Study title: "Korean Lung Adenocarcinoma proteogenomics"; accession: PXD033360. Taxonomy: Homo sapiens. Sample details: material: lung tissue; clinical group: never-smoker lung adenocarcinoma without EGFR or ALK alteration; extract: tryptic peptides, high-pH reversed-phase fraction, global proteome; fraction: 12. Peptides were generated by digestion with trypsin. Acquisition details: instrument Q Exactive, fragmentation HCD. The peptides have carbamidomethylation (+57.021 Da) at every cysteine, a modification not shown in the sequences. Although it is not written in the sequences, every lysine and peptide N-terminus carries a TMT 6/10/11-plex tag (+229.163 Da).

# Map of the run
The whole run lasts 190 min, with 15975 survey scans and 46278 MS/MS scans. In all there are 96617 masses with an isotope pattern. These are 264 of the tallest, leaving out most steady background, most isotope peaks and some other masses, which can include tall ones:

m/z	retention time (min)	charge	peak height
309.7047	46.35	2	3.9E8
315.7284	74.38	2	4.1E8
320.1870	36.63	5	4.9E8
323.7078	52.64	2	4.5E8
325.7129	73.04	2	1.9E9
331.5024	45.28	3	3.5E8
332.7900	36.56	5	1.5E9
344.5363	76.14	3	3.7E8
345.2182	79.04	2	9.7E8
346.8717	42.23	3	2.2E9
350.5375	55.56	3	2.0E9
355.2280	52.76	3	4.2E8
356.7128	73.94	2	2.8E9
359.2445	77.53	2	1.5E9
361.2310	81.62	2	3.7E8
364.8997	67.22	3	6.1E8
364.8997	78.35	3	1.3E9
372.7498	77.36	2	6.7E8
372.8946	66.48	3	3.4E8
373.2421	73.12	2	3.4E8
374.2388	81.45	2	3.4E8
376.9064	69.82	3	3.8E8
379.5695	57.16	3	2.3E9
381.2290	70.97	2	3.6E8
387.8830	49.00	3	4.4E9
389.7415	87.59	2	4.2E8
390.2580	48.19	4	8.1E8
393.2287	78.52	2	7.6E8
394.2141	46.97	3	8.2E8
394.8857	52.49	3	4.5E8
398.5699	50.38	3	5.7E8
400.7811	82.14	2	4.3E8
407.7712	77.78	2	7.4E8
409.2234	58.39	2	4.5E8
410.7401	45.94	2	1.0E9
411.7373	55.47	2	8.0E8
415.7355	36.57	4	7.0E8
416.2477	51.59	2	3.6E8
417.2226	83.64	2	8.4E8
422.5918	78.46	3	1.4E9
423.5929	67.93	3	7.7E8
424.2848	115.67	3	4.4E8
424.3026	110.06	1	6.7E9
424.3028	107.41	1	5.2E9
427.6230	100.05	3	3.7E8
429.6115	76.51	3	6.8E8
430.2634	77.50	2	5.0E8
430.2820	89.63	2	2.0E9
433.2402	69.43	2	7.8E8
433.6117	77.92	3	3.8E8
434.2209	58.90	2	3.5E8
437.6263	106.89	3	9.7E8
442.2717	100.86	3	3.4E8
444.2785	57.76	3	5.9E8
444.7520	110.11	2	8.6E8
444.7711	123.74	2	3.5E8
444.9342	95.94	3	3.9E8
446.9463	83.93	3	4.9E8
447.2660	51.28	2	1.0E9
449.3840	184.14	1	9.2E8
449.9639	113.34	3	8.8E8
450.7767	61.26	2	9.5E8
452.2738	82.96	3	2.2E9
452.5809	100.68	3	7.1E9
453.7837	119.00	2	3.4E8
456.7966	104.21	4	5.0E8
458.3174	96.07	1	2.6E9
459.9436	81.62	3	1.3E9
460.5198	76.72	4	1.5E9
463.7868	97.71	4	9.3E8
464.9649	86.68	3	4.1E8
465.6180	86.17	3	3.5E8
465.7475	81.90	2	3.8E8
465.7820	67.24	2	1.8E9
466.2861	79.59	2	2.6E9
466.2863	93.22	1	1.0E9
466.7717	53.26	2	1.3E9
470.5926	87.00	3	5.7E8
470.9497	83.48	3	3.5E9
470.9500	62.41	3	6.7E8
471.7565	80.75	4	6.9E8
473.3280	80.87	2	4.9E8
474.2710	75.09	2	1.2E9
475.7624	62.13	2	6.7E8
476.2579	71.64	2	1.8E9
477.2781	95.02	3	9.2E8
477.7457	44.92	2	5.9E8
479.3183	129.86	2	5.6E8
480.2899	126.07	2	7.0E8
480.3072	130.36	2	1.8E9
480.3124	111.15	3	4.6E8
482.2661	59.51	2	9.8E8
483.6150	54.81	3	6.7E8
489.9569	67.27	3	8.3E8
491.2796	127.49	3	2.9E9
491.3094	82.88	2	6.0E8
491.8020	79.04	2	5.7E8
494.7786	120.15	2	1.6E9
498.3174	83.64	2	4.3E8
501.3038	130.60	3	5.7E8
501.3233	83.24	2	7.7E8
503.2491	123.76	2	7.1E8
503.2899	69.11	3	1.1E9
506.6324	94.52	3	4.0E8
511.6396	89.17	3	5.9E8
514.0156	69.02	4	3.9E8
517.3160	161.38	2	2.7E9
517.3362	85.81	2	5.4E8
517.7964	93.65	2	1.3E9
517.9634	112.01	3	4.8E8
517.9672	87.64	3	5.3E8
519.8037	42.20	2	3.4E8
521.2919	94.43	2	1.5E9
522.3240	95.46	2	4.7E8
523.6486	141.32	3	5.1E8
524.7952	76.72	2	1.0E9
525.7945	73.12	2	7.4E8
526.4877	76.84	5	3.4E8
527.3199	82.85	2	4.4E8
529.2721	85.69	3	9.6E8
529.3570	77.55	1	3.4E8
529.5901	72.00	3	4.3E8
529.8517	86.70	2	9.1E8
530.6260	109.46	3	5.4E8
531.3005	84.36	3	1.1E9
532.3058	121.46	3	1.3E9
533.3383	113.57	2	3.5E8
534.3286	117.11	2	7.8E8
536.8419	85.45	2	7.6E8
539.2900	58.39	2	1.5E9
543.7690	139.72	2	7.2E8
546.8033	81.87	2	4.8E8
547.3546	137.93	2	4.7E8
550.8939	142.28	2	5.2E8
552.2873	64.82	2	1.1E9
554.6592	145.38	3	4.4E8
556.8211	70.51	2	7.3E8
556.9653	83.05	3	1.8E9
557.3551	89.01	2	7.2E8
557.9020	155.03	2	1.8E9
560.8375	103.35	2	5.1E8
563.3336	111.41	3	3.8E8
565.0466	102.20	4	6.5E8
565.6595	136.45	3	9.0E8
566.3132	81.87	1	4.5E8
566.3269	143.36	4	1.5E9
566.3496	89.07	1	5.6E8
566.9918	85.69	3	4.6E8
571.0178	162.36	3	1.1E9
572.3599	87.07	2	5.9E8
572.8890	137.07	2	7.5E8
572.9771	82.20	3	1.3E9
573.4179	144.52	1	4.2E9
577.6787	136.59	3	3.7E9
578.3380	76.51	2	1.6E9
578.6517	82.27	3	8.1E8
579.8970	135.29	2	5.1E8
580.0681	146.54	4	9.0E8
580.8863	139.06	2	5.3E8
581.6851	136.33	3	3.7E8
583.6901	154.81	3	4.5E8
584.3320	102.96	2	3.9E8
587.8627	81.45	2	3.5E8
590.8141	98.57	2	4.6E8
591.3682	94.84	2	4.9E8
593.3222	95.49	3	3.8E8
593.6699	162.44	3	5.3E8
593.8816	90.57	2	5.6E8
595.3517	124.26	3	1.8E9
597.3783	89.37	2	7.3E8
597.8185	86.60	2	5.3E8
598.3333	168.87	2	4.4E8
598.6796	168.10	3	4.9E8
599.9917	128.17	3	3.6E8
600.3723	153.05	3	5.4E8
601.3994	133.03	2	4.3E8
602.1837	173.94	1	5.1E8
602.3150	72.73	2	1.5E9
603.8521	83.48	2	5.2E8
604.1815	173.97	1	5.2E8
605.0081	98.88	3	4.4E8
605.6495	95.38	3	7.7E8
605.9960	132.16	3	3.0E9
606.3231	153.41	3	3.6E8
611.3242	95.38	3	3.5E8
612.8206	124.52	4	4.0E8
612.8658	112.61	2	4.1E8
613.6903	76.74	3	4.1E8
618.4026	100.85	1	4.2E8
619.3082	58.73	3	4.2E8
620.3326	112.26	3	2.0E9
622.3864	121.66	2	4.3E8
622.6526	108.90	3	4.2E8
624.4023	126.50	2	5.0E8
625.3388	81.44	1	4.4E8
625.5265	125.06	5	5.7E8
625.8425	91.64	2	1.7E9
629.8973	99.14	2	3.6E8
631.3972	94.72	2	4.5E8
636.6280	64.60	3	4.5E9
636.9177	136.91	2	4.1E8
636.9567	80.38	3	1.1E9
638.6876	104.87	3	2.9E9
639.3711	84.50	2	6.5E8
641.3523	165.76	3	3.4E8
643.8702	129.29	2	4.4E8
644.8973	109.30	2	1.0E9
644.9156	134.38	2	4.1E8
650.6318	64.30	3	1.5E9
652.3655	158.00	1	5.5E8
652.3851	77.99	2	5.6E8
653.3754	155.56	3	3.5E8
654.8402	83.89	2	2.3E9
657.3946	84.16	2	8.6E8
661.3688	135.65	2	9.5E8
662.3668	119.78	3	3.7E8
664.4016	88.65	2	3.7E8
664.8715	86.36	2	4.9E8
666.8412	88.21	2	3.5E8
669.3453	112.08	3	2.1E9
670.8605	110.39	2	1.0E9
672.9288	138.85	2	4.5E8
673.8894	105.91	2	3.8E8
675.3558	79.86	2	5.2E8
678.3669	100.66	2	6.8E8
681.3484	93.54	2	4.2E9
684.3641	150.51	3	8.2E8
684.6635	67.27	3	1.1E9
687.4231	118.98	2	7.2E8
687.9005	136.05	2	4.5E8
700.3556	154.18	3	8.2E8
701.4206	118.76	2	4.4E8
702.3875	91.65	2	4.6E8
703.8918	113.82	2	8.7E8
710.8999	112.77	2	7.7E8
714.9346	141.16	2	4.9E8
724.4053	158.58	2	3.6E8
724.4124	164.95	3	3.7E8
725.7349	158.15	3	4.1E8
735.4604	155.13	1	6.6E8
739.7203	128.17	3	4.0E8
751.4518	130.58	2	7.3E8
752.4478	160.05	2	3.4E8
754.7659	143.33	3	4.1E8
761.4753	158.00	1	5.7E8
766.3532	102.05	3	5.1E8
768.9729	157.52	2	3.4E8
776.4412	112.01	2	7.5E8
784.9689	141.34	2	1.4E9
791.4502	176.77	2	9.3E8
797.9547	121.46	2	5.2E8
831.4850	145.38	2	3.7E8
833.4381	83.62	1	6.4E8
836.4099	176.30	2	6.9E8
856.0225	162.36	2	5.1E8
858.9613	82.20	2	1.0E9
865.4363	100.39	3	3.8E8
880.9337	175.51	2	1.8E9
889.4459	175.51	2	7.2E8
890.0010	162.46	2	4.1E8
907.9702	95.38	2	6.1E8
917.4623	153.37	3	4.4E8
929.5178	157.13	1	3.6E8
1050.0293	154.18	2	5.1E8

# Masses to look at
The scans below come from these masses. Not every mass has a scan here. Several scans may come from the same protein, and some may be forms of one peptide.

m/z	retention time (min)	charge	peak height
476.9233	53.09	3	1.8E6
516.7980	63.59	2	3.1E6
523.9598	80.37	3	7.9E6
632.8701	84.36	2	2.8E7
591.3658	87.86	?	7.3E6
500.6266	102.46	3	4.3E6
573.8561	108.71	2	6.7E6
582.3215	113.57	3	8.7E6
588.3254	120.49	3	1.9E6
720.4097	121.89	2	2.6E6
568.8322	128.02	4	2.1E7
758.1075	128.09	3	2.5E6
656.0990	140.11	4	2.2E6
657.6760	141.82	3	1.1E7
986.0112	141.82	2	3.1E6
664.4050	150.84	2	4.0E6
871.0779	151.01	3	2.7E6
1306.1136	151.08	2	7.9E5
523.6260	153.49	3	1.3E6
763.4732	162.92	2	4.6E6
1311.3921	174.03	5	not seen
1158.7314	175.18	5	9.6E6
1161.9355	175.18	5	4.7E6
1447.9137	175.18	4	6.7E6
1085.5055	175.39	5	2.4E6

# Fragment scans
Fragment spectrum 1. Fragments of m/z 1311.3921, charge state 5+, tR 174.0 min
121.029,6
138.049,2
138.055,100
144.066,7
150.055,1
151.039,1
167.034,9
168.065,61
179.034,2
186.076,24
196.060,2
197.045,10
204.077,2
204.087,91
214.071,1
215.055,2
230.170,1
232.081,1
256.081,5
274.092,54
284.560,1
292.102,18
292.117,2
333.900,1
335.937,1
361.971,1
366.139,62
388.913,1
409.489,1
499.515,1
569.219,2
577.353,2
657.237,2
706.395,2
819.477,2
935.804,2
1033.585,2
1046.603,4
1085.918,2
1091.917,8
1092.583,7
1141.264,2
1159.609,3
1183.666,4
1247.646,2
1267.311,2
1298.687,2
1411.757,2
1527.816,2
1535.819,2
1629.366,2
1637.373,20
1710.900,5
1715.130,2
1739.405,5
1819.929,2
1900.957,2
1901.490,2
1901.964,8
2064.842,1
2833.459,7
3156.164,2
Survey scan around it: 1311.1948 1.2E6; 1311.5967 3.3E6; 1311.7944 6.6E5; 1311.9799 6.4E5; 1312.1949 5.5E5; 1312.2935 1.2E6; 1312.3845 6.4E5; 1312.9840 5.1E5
Peak labels: ox HexNAc fragment = 138.055 | ox HexNAc fragment = 144.066 | ox HexNAc-2H2O = 168.065 | ox HexNAc-H2O = 186.076 | ox HexNAc = 204.087 | intact tag = 230.170 | ox HexHexNAc = 366.139 | y3 = 577.353 | y4 = 706.395 | y5 = 819.477 | y7 = 1046.603 | Y1+++ = 1091.917 | Y2+++ = 1159.609 | y8 = 1183.666 | b9 = 1247.646 | y9 = 1298.687 | y10 = 1411.757 | Y0++ = 1535.819 | Y1++ = 1637.373 | Y3++ = 1819.929 | Y4++ = 1900.957
Interpretation: AFENVTDLQWLILDHNLLENSK carrying about 3480 Da of N-glycan of unsettled composition, taking the precursor as the M+2 isotope peak [high, 90%]
Protein: Lumican (LUM, P51884)

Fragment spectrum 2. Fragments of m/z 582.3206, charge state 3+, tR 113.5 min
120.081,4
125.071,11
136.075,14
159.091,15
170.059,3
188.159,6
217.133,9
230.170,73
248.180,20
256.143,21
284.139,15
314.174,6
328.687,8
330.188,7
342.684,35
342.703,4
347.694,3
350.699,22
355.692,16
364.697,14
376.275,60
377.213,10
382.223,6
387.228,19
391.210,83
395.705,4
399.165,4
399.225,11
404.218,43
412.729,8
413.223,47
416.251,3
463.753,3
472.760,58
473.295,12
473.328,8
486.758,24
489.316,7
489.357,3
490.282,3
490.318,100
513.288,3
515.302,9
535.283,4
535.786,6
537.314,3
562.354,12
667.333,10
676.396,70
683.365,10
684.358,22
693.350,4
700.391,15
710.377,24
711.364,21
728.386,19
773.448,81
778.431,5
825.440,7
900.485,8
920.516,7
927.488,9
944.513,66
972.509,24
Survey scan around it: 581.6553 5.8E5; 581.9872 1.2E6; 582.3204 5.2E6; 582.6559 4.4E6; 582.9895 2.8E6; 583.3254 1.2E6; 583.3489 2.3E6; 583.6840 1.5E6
Peak labels: F immonium = 120.081 | W immonium = 159.091 | intact tag = 230.170 | PW-CO internal = 256.143 | PW internal = 284.139 | b4++ = 314.174 | y3-NH3++ = 330.188 | b5-H2O++ = 355.692 | b5++ = 364.697 | y1 = 376.275 | y4++ = 387.228 | b6-H2O++ = 404.218 | b6++ = 413.223 | b7++ = 486.758 | y2 = 490.318 | b8++ = 535.283 | y3 = 676.396 | a5 = 700.391 | b5-H2O = 710.377 | b5-NH3 = 711.364 | b5 = 728.386 | y4 = 773.448 | b6 = 825.440 | y5 = 920.516 | a7 = 944.513 | b7 = 972.509
Interpretation: RSD(-h2o)GTPFPWNK [low, 45%]; else RS(-h2o)DGTPFPWNK [low, 40%]; else anything else [very low, 15%]
The doubt is over which residue is modified.
Protein: Endoplasmic reticulum aminopeptidase 1 (ERAP1, Q9NZ08)

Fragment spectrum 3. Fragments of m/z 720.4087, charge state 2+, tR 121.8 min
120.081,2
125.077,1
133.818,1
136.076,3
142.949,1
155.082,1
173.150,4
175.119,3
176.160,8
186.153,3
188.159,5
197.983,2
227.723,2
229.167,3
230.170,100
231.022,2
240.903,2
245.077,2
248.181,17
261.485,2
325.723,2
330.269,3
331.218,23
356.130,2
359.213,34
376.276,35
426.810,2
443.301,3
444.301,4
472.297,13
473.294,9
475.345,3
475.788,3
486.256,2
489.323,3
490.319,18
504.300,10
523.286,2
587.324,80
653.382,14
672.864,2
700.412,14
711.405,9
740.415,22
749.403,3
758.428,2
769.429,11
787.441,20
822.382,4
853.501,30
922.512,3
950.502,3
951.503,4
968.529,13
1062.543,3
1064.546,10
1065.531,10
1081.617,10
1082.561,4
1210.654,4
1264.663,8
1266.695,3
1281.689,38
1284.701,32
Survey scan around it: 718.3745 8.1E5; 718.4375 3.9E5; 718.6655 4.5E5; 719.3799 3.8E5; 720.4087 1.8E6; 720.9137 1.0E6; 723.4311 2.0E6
Peak labels: Y immonium = 136.076 | intact tag = 230.170 | a1 = 331.218 | b1 = 359.213 | y1 = 376.276 | a2 = 444.301 | b2 = 472.297 | y2-NH3 = 473.294 | y2 = 490.319 | b3 = 587.324 | y3 = 653.382 | b4 = 700.412 | prec-H2O++ = 711.405 | y4 = 740.415 | b5-H2O = 769.429 | b5 = 787.441 | y5 = 853.501 | a6 = 922.512 | b6 = 950.502 | y6-NH3 = 951.503 | y6 = 968.529 | b7 = 1064.546 | y7 = 1081.617
Interpretation: ELDLSYNK [very high, 99%]
Protein: Lumican (LUM, P51884)

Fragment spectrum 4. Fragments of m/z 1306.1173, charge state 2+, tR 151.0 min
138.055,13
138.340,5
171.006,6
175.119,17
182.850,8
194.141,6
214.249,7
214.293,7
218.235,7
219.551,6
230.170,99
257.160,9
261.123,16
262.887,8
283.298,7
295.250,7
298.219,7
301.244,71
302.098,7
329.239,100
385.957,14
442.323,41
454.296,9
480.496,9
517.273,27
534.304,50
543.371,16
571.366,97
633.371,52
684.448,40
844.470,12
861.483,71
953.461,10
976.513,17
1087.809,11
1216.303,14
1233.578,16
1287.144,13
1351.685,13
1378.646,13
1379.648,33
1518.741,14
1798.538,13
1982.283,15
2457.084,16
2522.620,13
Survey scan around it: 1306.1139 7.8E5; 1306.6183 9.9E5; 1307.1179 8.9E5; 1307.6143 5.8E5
Peak labels: y1 = 175.119 | intact tag = 230.170 | y2-NH3 = 257.160 | PY internal = 261.123 | a1 = 301.244 | GED internal = 302.098 | b1 = 329.239 | b2 = 442.323 | y4-NH3 = 517.273 | y4 = 534.304 | a3 = 543.371 | b3 = 571.366 | y5 = 633.371 | b4 = 684.448 | y7 = 861.483 | y8 = 976.513 | b8 = 1233.578 | y12 = 1378.646
Interpretation: VLELCCNDESGEDVEVPYVR [very high, 99%]
Protein: Ubiquitin-like modifier-activating enzyme 1 (UBA1, P22314)

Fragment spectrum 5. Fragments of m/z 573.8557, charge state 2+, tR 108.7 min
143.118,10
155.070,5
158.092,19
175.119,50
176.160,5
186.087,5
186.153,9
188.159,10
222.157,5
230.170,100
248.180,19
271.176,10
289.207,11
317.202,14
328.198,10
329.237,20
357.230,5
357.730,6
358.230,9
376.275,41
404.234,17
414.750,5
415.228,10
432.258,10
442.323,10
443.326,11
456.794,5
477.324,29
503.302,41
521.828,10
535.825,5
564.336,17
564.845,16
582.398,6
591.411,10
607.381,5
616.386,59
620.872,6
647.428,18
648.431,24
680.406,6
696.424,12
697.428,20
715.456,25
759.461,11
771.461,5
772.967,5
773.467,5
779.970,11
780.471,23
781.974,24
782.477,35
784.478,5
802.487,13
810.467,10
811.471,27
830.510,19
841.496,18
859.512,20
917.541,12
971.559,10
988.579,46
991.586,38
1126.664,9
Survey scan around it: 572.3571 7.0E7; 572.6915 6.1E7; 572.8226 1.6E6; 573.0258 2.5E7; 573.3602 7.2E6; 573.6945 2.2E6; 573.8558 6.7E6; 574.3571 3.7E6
Peak labels: y1-NH3 = 158.092 | y1 = 175.119 | intact tag = 230.170 | y2-NH3 = 271.176 | a1 = 289.207 | b1 = 317.202 | y3-NH3 = 328.198 | b2 = 404.234 | y4-NH3 = 415.228 | y4 = 432.258 | b3 = 503.302 | prec-H2O++ = 564.845 | b4 = 616.386 | b5 = 715.456 | b6-H2O = 784.478 | b6 = 802.487 | y8 = 830.510 | b7-H2O = 841.496 | b7 = 859.512
Interpretation: SSVLVSGLR [very high, 99%]
Protein: Ubiquitin-like modifier-activating enzyme 1 (UBA1, P22314)

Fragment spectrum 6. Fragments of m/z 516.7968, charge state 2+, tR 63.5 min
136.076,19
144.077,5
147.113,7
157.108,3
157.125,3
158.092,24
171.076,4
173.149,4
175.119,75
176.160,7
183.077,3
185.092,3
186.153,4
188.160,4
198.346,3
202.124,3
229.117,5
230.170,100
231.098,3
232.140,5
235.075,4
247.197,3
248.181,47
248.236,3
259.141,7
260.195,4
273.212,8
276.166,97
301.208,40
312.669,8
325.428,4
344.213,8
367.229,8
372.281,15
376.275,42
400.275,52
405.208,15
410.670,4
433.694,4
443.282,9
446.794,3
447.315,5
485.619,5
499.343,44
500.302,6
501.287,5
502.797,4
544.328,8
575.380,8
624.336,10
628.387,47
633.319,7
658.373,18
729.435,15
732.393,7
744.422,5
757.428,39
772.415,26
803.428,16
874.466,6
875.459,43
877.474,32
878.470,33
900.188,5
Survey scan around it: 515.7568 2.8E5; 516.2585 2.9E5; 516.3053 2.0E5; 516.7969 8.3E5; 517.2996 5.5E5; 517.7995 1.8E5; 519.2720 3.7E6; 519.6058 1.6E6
Peak labels: y1-H2O = 157.108 | y1-NH3 = 158.092 | y1 = 175.119 | VE internal = 229.117 | intact tag = 230.170 | ET internal = 231.098 | y2-NH3 = 259.141 | a1 = 273.212 | y2 = 276.166 | b1 = 301.208 | a2 = 372.281 | b2 = 400.275 | y3 = 405.208 | b3 = 499.343 | b4 = 628.387 | y5 = 633.319 | a5 = 729.435 | y6 = 732.393 | b5 = 757.428
Interpretation: AVVEETR [very high, 98%]
Protein: Syntaxin-binding protein 4 (STXBP4, Q6ZWJ1)

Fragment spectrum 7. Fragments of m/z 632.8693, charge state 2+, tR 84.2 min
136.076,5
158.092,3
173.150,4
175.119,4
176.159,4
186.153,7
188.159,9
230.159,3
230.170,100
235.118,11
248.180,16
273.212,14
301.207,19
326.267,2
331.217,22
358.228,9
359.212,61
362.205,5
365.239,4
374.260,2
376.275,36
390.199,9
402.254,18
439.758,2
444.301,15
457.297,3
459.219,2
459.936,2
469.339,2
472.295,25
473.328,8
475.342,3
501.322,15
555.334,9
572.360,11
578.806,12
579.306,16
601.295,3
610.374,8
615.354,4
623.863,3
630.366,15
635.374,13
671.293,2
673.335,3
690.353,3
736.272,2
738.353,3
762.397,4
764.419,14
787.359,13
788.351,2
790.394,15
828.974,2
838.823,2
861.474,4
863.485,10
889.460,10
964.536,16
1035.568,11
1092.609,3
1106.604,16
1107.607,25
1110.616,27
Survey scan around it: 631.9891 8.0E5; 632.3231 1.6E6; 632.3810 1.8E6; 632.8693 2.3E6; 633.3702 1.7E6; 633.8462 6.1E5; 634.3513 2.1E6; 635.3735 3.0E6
Peak labels: intact tag = 230.170 | a1 = 273.212 | b1 = 301.207 | a2 = 374.260 | y1 = 376.275 | b2 = 402.254 | a3 = 473.328 | y2 = 475.342 | b3 = 501.322 | prec-H2O++ = 623.863 | b4 = 630.366 | y3 = 635.374 | a5 = 762.397 | y4 = 764.419 | b5 = 790.394 | a6 = 861.474 | y5 = 863.485 | b6 = 889.460 | y6 = 964.536
Interpretation: ATVECVK [very high, 99%]
Protein: Cold shock domain-containing protein E1 (CSDE1, O75534)

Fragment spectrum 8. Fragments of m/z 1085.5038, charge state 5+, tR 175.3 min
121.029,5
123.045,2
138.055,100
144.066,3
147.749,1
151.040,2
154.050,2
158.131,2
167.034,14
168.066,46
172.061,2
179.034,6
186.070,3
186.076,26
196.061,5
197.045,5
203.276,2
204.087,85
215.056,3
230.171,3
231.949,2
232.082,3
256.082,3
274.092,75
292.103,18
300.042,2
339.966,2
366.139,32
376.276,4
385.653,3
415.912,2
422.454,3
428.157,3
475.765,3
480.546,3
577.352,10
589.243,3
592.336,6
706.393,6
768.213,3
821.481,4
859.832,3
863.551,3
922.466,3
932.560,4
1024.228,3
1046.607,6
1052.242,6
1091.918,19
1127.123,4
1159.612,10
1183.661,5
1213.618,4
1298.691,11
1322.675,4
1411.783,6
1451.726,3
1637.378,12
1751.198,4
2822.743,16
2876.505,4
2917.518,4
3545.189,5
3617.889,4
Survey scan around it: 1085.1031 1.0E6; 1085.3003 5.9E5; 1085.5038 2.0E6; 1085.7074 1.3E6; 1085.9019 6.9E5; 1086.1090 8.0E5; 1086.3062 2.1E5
Peak labels: ox HexNAc fragment = 138.055 | ox HexNAc fragment = 144.066 | ox HexNAc-2H2O = 168.066 | ox HexNAc-H2O = 186.076 | ox HexNAc = 204.087 | intact tag = 230.171 | ox HexHexNAc = 366.139 | y1 = 376.276 | y3 = 577.352 | y8++ = 592.336 | y4 = 706.393 | y6 = 932.560 | Y0+++ = 1024.228 | y7 = 1046.607 | Y1+++ = 1091.918 | Y2+++ = 1159.612 | y8 = 1183.661 | y9 = 1298.691 | y10 = 1411.783 | Y1++ = 1637.378
Interpretation: AFENVTDLQWLILDHNLLENSK, glycosylated (about 2353 Da of glycan, composition uncertain) [high, 90%]
Protein: Lumican (LUM, P51884)

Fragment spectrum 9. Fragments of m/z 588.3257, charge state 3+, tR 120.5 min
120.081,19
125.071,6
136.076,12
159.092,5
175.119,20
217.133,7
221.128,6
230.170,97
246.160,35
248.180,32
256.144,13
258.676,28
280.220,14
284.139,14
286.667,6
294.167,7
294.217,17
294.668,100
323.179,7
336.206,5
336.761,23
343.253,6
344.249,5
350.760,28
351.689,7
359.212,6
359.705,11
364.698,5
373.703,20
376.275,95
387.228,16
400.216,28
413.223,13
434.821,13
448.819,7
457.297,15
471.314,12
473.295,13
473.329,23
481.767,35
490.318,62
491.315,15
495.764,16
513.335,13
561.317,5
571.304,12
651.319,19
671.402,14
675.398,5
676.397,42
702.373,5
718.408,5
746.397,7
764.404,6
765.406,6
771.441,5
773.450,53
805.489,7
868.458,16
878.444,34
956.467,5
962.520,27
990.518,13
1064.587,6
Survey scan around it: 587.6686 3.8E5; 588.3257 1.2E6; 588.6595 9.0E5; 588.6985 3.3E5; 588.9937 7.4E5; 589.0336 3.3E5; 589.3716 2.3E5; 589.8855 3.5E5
Peak labels: F immonium = 120.081 | W immonium = 159.092 | intact tag = 230.170 | PW-CO internal = 256.144 | PW internal = 284.139 | b3++ = 294.668 | b4++ = 323.179 | b5-H2O++ = 364.698 | b5++ = 373.703 | y1 = 376.275 | y4++ = 387.228 | b6-H2O++ = 413.223 | y2 = 490.318 | b7++ = 495.764 | b3-NH3 = 571.304 | y3 = 676.397 | a5 = 718.408 | b5 = 746.397 | y4 = 773.450 | a7 = 962.520 | b7 = 990.518
Interpretation: RSDGTPFPWNK [very high, 99%]
Protein: Endoplasmic reticulum aminopeptidase 1 (ERAP1, Q9NZ08)

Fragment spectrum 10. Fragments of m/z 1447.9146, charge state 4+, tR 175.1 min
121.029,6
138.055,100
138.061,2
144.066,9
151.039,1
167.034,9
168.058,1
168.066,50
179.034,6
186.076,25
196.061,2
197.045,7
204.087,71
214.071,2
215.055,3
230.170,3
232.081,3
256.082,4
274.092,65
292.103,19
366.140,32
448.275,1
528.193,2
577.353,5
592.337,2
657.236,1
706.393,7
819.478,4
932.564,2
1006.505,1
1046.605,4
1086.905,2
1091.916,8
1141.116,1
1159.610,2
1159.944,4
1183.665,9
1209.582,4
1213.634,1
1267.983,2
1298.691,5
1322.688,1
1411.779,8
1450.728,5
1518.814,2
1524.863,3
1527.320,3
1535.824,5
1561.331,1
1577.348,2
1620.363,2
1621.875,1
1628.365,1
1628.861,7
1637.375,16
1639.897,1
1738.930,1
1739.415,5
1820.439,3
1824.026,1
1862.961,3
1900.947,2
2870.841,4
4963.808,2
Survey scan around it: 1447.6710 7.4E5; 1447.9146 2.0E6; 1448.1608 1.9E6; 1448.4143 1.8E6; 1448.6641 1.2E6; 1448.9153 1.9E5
Peak labels: ox HexNAc fragment = 138.055 | ox HexNAc fragment = 144.066 | ox HexNAc-2H2O = 168.066 | ox HexNAc-H2O = 186.076 | ox HexNAc = 204.087 | intact tag = 230.170 | ox HexHexNAc = 366.140 | b2 = 448.275 | ox Hex2HexNAc = 528.193 | y3 = 577.353 | y8++ = 592.337 | y4 = 706.393 | y5 = 819.478 | y6 = 932.564 | b7 = 1006.505 | y7 = 1046.605 | Y1+++ = 1091.916 | y17++ = 1141.116 | Y2+++ = 1159.610 | Y2+++ isotope = 1159.944 | y8 = 1183.665 | Y3+++ = 1213.634 | y9 = 1298.691 | y10 = 1411.779 | y11 = 1524.863 | Y0++ = 1535.824 | Y1++ = 1637.375 | Y2++ = 1738.930 | y13 = 1824.026
Interpretation: AFENVTDLQWLILDHNLLENSK carrying about 2718 Da of N-glycan of unsettled composition [high, 90%]
Protein: Lumican (LUM, P51884)

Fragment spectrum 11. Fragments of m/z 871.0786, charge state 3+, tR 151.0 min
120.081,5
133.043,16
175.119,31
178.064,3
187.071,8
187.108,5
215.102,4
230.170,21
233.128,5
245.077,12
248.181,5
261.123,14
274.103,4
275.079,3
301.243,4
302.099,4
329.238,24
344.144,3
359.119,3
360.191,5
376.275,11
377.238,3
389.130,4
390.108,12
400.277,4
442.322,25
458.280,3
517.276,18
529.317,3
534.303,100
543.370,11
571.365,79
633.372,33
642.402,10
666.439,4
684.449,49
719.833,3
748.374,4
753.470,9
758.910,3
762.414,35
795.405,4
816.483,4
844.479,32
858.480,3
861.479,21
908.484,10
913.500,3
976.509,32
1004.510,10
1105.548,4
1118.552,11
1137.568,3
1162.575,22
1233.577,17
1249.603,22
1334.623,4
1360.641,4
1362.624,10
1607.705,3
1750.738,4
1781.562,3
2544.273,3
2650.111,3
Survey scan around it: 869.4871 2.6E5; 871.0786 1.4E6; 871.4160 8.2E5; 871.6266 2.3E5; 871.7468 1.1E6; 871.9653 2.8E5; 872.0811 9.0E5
The same neutral mass as scan 4, in a different charge state and at about the same time. Recurring here: that scan's b3, b4, b8, y1, y4, y5, y7 and y8.
Peak labels: C(cam) immonium = 133.043 | y1 = 175.119 | GE internal = 187.071 | DV-CO internal = 187.108 | DV internal = 215.102 | intact tag = 230.170 | PY-CO internal = 233.128 | DE internal = 245.077 | PY internal = 261.123 | ESG internal = 274.103 | CN internal = 275.079 | a1 = 301.243 | GED internal = 302.099 | b1 = 329.238 | EDV internal = 344.144 | NDE internal = 359.119 | VPY internal = 360.191 | DESG internal = 389.130 | CND internal = 390.108 | b2 = 442.322 | y4-NH3 = 517.276 | y4 = 534.303 | a3 = 543.370 | b3 = 571.365 | y5 = 633.372 | b4-H2O = 666.439 | b4 = 684.449 | y6 = 762.414 | a5 = 816.483 | b5 = 844.479 | y7 = 861.479 | y8 = 976.509 | b6 = 1004.510 | y9 = 1105.548 | b7 = 1118.552 | y10 = 1162.575 | b8 = 1233.577 | y11 = 1249.603 | a9 = 1334.623 | y12-H2O = 1360.641 | b9 = 1362.624 | y14 = 1607.705 | b13 = 1750.738
Interpretation: VLELCCNDESGEDVEVPYVR [very high, 99%]
Protein: Ubiquitin-like modifier-activating enzyme 1 (UBA1, P22314)

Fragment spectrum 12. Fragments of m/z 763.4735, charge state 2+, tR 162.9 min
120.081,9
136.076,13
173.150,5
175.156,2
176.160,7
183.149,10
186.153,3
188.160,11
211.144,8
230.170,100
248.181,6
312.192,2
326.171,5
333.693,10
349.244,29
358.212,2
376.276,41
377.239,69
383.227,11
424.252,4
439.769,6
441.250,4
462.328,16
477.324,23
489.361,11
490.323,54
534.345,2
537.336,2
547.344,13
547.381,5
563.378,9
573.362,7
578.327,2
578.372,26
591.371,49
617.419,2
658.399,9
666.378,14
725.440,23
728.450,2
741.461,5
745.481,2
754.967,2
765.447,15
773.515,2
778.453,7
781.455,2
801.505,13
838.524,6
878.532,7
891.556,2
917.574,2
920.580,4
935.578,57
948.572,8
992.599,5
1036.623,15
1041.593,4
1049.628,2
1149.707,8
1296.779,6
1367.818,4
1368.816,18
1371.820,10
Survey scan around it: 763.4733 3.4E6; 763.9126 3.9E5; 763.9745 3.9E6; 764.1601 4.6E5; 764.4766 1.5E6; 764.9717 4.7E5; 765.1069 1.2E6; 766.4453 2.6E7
Peak labels: F immonium = 120.081 | PL-CO internal = 183.149 | PL internal = 211.144 | intact tag = 230.170 | LTP internal = 312.192 | a1 = 349.244 | PLF internal = 358.212 | y1 = 376.276 | b1 = 377.239 | a2 = 462.328 | y2 = 477.324 | b2 = 490.323 | a3 = 563.378 | b3-H2O = 573.362 | y3 = 578.372 | b3 = 591.371 | y4 = 725.440 | prec-NH3++ = 754.967 | a5 = 773.515 | b5 = 801.505 | y5 = 838.524 | y6-H2O = 917.574 | a6 = 920.580 | y6 = 935.578 | b6 = 948.572 | y7 = 1036.623 | b7 = 1049.628 | y8 = 1149.707
Interpretation: FLTPLFTTK [very high, 99%]
Protein: Ammonium transporter Rh type A (RHAG, Q02094)

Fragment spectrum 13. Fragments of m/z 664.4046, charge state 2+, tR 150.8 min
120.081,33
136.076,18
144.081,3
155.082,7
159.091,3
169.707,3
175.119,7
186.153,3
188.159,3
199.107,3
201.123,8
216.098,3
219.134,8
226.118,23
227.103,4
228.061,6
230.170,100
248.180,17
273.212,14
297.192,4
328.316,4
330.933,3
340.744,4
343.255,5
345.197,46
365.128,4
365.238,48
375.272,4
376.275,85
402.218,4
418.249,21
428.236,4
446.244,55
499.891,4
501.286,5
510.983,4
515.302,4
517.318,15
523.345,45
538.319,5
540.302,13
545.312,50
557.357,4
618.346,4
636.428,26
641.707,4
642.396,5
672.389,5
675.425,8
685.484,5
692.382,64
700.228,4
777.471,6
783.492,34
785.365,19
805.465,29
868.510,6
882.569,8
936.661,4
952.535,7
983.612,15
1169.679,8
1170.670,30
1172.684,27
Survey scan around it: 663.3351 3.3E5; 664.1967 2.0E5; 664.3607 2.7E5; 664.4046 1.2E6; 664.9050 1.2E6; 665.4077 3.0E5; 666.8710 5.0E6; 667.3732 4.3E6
Peak labels: F immonium = 120.081 | TV internal = 201.123 | intact tag = 230.170 | b1 = 345.197 | y1 = 376.275 | a2 = 418.249 | b2-H2O = 428.236 | b2 = 446.244 | a3 = 517.318 | y2 = 523.345 | b3 = 545.312 | y3 = 636.428 | b4 = 692.382 | a5 = 777.471 | y4 = 783.492 | b5 = 805.465 | y5 = 882.569 | b6 = 952.535 | y6 = 983.612
Interpretation: DTVFIFK [very high, 99%]
Protein: Stromelysin-2 (MMP10, P09238)

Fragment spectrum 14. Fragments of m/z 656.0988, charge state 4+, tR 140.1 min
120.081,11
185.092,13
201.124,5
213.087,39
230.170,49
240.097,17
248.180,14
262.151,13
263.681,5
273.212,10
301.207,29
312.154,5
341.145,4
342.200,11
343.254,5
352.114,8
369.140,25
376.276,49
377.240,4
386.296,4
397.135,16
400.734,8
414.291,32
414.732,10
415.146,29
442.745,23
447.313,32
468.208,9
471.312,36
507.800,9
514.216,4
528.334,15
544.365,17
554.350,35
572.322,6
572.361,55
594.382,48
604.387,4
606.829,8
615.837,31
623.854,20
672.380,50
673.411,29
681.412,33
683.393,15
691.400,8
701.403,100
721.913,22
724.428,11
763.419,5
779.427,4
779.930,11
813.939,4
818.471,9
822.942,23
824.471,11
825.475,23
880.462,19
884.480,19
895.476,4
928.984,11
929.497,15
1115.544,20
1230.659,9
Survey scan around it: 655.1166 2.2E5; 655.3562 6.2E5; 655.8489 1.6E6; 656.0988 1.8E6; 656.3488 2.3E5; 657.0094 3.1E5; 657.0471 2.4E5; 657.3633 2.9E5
Peak labels: F immonium = 120.081 | PD-CO internal = 185.092 | LS internal = 201.124 | PD internal = 213.087 | intact tag = 230.170 | a1 = 273.212 | b1 = 301.207 | y1 = 376.276 | a2 = 386.296 | y5-H2O++ = 400.734 | b2 = 414.291 | PDSD internal = 415.146 | y2 = 447.313 | b3 = 471.312 | PDSDV internal = 514.216 | a4 = 544.365 | b4-H2O = 554.350 | b4 = 572.361 | y3 = 594.382 | a5 = 673.411 | y4 = 681.412 | b5-H2O = 683.393 | b5 = 701.403 | y5 = 818.471 | b7-H2O = 895.476 | b9 = 1115.544
Interpretation: AIGTEPDSDVLSEIM(ox)HSFAK [high, 90%]
Protein: Importin-5 (IPO5, O00410)

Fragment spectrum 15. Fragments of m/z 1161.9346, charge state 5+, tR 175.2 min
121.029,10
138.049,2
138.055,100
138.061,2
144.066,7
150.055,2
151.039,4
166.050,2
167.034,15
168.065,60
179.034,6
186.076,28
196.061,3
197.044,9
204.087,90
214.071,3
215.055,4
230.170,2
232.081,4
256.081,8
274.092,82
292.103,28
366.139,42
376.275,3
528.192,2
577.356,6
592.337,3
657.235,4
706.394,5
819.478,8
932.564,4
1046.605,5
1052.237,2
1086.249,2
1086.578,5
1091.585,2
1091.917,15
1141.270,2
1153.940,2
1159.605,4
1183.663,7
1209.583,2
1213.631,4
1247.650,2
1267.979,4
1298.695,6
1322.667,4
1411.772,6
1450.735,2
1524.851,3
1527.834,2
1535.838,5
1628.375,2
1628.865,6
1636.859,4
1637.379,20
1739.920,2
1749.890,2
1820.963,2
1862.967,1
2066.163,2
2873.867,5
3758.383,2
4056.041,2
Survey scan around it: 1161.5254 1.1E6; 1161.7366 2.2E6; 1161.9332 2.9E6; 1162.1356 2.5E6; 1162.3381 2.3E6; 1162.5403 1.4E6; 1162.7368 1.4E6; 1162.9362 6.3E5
Peak labels: ox HexNAc fragment = 138.055 | ox HexNAc fragment = 144.066 | ox HexNAc-2H2O = 168.065 | ox HexNAc-H2O = 186.076 | ox HexNAc = 204.087 | intact tag = 230.170 | ox NeuAc-H2O = 274.092 | ox NeuAc = 292.103 | ox HexHexNAc = 366.139 | y1 = 376.275 | ox Hex2HexNAc = 528.192 | y3 = 577.356 | y8++ = 592.337 | ox HexHexNAcNeuAc = 657.235 | y4 = 706.394 | y5 = 819.478 | y6 = 932.564 | y7 = 1046.605 | Y1+++ = 1091.917 | Y2+++ = 1159.605 | y8 = 1183.663 | Y3+++ = 1213.631 | b9 = 1247.650 | y9 = 1298.695 | y10 = 1411.772 | y11 = 1524.851 | Y0++ = 1535.838 | Y1++ = 1637.379
Interpretation: AFENVTDLQWLILDHNLLENSK plus an N-glycan near 2733 Da; its composition is open, taking the precursor as the M+2 isotope peak [high, 90%]
Protein: Lumican (LUM, P51884)

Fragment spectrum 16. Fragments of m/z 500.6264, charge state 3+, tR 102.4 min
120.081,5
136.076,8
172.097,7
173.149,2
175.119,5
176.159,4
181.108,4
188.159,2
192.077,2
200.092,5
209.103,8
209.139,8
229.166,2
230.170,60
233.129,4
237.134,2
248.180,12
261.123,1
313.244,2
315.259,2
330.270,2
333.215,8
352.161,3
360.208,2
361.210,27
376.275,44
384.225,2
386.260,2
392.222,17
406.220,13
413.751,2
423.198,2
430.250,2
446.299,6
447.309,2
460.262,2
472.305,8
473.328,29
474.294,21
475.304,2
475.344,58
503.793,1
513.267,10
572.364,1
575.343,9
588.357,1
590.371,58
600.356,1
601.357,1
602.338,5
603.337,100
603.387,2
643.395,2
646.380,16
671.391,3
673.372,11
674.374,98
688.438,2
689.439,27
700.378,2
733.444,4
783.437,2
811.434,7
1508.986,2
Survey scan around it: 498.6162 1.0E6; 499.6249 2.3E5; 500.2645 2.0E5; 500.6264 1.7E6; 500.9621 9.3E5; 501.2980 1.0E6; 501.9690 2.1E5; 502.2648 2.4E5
Peak labels: AH-CO internal = 181.108 | AH internal = 209.103 | HV-CO internal = 209.139 | intact tag = 230.170 | HV internal = 237.134 | a1 = 333.215 | HVD internal = 352.161 | b1 = 361.210 | y1 = 376.275 | b5++ = 406.220 | y5++ = 413.751 | AHVD internal = 423.198 | a2 = 446.299 | b2 = 474.294 | y2 = 475.344 | b7++ = 513.267 | y3-H2O = 572.364 | a3 = 575.343 | y3 = 590.371 | b3 = 603.337 | a4 = 646.380 | b4 = 674.374 | y4 = 689.439 | a5 = 783.437 | b5 = 811.434
Interpretation: MIEAHVDVK [very high, 99%]
Protein: Small ribosomal subunit protein eS1 (RPS3A, P61247)

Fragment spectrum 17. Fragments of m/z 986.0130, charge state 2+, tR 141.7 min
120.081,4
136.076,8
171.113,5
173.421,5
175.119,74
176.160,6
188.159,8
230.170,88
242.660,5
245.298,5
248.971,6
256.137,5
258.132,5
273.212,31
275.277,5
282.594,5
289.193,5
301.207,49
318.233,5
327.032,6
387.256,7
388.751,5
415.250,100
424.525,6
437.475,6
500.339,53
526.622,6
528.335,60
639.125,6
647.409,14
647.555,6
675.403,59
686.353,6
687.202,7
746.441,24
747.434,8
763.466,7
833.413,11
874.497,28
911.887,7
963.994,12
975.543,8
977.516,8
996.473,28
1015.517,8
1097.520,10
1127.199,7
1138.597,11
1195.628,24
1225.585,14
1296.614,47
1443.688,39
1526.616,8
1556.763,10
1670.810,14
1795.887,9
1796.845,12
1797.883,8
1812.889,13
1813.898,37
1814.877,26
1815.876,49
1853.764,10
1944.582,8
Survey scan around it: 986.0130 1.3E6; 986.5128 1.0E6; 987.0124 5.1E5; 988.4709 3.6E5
Peak labels: F immonium = 120.081 | Y immonium = 136.076 | GL internal = 171.113 | y1 = 175.119 | intact tag = 230.170 | a1 = 273.212 | b1 = 301.207 | a2 = 387.256 | b2 = 415.250 | a3 = 500.339 | b3 = 528.335 | a4 = 647.409 | b4 = 675.403 | b5 = 746.441 | y8 = 833.413 | b6 = 874.497 | b7 = 975.543 | y9 = 996.473 | y10 = 1097.520 | b8 = 1138.597 | b9 = 1195.628 | y11 = 1225.585 | y12 = 1296.614 | y13 = 1443.688 | y14 = 1556.763 | y15 = 1670.810
Interpretation: ANLFAQTYGLTGSQDR [very high, 99%]
Protein: Ubiquitin-like modifier-activating enzyme 1 (UBA1, P22314)

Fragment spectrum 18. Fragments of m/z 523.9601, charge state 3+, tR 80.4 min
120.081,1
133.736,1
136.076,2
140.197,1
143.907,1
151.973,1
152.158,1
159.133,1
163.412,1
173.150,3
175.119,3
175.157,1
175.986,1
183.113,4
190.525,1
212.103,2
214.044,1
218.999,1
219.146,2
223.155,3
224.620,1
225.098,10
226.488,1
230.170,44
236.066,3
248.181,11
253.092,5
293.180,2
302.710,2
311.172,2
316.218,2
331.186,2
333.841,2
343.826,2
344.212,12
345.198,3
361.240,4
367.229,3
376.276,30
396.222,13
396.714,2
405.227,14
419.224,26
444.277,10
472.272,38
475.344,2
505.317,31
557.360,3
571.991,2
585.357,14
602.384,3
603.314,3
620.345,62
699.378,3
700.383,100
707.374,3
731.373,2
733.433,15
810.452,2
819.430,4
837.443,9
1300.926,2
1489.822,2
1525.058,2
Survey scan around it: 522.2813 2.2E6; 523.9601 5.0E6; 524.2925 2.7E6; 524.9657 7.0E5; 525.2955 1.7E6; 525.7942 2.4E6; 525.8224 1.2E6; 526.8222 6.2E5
Peak labels: DH-CO internal = 225.098 | intact tag = 230.170 | DH internal = 253.092 | a1 = 316.218 | b1 = 344.212 | y1 = 376.276 | b5++ = 419.224 | a2 = 444.277 | b2 = 472.272 | y2 = 505.317 | a3 = 557.360 | b3 = 585.357 | y3-NH3 = 603.314 | y3 = 620.345 | b4 = 700.383 | y4 = 733.433 | b5-H2O = 819.430 | b5 = 837.443
Interpretation: NQIDHIDEK [very high, 99%]
Protein: Lumican (LUM, P51884)

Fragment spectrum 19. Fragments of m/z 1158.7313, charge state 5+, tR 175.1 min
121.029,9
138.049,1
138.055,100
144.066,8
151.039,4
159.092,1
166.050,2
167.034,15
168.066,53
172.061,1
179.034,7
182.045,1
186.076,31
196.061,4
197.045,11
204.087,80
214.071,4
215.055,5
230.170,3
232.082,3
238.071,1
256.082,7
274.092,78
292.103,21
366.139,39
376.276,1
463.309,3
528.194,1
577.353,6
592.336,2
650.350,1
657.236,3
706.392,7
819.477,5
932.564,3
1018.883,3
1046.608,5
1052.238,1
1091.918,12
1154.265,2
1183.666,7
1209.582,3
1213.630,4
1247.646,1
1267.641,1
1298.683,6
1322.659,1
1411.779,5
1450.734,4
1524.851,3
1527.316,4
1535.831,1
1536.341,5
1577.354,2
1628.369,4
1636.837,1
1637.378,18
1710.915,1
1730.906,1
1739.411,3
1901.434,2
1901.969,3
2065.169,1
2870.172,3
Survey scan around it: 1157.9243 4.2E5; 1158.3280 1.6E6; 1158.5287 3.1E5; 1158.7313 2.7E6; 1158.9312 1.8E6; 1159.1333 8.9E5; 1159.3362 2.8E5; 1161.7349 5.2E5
Peak labels: ox HexNAc fragment = 138.055 | ox HexNAc fragment = 144.066 | W immonium = 159.092 | ox HexNAc-2H2O = 168.066 | ox HexNAc-H2O = 186.076 | ox HexNAc = 204.087 | intact tag = 230.170 | ox HexHexNAc = 366.139 | y1 = 376.276 | y2 = 463.309 | ox Hex2HexNAc = 528.194 | y3 = 577.353 | y8++ = 592.336 | y4 = 706.392 | y5 = 819.477 | y6 = 932.564 | y7 = 1046.608 | Y1+++ = 1091.918 | y8 = 1183.666 | Y3+++ = 1213.630 | b9 = 1247.646 | Y4+++ = 1267.641 | y9 = 1298.683 | y10 = 1411.779 | y11 = 1524.851 | Y0++ = 1535.831 | Y1++ = 1637.378 | y15 = 2065.169
Interpretation: AFENVTDLQWLILDHNLLENSK, glycosylated (about 2718 Da of glycan, composition uncertain), taking the precursor as the M+1 isotope peak [high, 90%]
Protein: Lumican (LUM, P51884)

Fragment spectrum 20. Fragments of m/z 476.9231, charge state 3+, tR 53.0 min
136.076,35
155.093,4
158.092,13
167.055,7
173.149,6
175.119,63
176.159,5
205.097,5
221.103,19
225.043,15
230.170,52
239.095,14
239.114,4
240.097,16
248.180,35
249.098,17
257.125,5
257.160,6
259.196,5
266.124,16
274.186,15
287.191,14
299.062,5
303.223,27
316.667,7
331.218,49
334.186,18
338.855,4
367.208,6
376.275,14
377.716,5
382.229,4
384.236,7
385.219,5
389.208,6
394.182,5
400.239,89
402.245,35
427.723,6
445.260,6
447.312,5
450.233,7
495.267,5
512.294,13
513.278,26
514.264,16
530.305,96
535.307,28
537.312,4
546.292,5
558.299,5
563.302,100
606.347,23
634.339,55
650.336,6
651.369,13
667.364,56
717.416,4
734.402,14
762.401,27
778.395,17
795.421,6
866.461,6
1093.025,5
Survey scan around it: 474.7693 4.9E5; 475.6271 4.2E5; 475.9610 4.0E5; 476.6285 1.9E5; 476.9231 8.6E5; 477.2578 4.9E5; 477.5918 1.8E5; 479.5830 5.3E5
Peak labels: Y immonium = 136.076 | y1-NH3 = 158.092 | y1 = 175.119 | intact tag = 230.170 | QQ internal = 257.125 | y2-NH3 = 257.160 | QH internal = 266.124 | y2 = 274.186 | a1 = 303.223 | b1 = 331.218 | y5++ = 334.186 | b2-H2O = 382.229 | y3-H2O = 384.236 | y3-NH3 = 385.219 | QHQ internal = 394.182 | b2 = 400.239 | y3 = 402.245 | b6++ = 450.233 | y4-H2O = 512.294 | y4-NH3 = 513.278 | b7++ = 514.264 | y4 = 530.305 | a3 = 535.307 | b3 = 563.302 | a4 = 606.347 | b4 = 634.339 | y5-NH3 = 650.336 | y5 = 667.364 | a5 = 734.402 | b5 = 762.401 | y6-NH3 = 778.395 | y6 = 795.421 | y7 = 866.461
Interpretation: TS(-h2o)YAQHQQVR [high, 90%]
Protein: Small ribosomal subunit protein eS1 (RPS3A, P61247)

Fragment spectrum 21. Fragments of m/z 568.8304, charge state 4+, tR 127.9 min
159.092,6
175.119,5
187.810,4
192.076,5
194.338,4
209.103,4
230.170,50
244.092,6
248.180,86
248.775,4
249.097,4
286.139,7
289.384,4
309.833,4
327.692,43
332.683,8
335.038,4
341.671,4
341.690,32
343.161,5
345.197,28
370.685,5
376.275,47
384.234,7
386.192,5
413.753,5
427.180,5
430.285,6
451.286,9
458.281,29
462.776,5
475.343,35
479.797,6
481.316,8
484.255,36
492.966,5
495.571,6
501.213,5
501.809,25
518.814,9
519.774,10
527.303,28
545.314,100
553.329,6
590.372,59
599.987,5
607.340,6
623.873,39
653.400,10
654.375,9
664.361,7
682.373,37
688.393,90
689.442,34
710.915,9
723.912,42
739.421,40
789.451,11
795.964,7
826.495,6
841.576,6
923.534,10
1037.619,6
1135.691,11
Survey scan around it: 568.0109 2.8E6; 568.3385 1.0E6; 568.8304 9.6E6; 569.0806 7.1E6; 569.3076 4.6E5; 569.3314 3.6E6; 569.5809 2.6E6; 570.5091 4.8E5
Compared with scan 16, the neutral mass is about 772.44 Da heavier. The peaks in common include scan 16's y1, y2, y3, y4 and y5++.
Peak labels: W immonium = 159.092 | intact tag = 230.170 | y1 = 376.275 | y5++ = 413.753 | b3++ = 451.286 | y2 = 475.343 | b4++ = 501.809 | y3 = 590.372 | b6++ = 623.873 | b7++ = 688.393 | y4 = 689.442 | b8++ = 723.912 | y5 = 826.495
Interpretation: KWQTMIEAHVDVK [very high, 99%]
Protein: Small ribosomal subunit protein eS1 (RPS3A, P61247)

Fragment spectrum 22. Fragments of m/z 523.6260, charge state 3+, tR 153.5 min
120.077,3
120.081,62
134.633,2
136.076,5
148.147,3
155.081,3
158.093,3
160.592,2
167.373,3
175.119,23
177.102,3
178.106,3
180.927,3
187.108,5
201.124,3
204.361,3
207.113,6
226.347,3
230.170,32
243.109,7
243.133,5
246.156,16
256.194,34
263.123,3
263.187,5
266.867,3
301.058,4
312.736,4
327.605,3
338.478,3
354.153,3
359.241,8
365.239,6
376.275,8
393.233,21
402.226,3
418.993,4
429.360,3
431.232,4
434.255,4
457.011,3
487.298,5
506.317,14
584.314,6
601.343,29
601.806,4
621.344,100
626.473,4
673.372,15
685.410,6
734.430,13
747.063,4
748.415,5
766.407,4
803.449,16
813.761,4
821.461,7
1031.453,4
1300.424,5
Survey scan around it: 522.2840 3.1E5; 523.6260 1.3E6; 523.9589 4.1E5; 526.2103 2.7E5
Peak labels: F immonium = 120.081 | Y immonium = 136.076 | y1-NH3 = 158.093 | y1 = 175.119 | LS internal = 201.124 | intact tag = 230.170 | NQ internal = 243.109 | y2 = 246.156 | y3 = 359.241 | a1 = 365.239 | b1 = 393.233 | y4 = 487.298 | b2 = 506.317 | y5-NH3 = 584.314 | y5 = 601.343 | b3 = 621.344 | b4 = 734.430 | y6 = 748.415 | b5-H2O = 803.449 | b5 = 821.461
Interpretation: YLDLSFNQIAR [very high, 99%]
Protein: Lumican (LUM, P51884)

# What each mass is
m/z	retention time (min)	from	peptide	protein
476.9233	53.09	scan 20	TS(-h2o)YAQHQQVR	RPS3A
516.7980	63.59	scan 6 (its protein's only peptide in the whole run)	AVVEETR	STXBP4 (rests on one peptide)
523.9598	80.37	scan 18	NQIDHIDEK	LUM
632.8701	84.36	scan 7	ATVECVK	CSDE1
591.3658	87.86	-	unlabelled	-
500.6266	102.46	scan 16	MIEAHVDVK	RPS3A
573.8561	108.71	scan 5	SSVLVSGLR	UBA1
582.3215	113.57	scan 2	RSD(-h2o)GTPFPWNK (site uncertain)	ERAP1
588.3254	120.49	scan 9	RSDGTPFPWNK	ERAP1
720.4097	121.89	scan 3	ELDLSYNK	LUM
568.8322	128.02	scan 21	KWQTMIEAHVDVK	RPS3A
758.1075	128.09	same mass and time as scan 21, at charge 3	KWQTMIEAHVDVK	RPS3A
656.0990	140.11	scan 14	AIGTEPDSDVLSEIM(ox)HSFAK	IPO5
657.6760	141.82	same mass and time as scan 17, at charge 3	ANLFAQTYGLTGSQDR	UBA1
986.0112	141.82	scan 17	ANLFAQTYGLTGSQDR	UBA1
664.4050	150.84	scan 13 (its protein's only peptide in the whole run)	DTVFIFK	MMP10 (rests on one peptide)
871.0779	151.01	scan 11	VLELCCNDESGEDVEVPYVR	UBA1
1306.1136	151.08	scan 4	VLELCCNDESGEDVEVPYVR	UBA1
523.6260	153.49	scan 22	YLDLSFNQIAR	LUM
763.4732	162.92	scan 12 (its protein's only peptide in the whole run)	FLTPLFTTK	RHAG (rests on one peptide)
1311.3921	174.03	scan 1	AFENVTDLQWLILDHNLLENSK, glycosylated (about 3480 Da of glycan, composition uncertain), taking the precursor as the M+2 isotope peak	LUM
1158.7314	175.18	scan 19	AFENVTDLQWLILDHNLLENSK plus an N-glycan near 2718 Da; its composition is open, taking the precursor as the M+1 isotope peak	LUM
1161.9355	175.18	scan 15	AFENVTDLQWLILDHNLLENSK, glycosylated (about 2733 Da of glycan, composition uncertain), taking the precursor as the M+2 isotope peak	LUM
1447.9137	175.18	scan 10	AFENVTDLQWLILDHNLLENSK, glycosylated (about 2718 Da of glycan, composition uncertain)	LUM
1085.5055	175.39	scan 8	AFENVTDLQWLILDHNLLENSK carrying about 2353 Da of N-glycan of unsettled composition	LUM

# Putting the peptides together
- Scans 1, 3, 8, 10, 15, 18, 19 and 22: 4 peptides of Lumican (LUM, P51884). These scans cover residues 76-106, 188-198 and 258-265 of its 338 residues.
- Scans 4, 5, 11 and 17: 3 peptides of Ubiquitin-like modifier-activating enzyme 1 (UBA1, P22314). These scans cover residues 73-81, 769-784 and 1035-1054 of its 1058 residues.
- Scans 16, 20 and 21: 3 peptides of Small ribosomal subunit protein eS1 (RPS3A, P61247). These scans cover residues 116-128 and 153-162 of its 264 residues.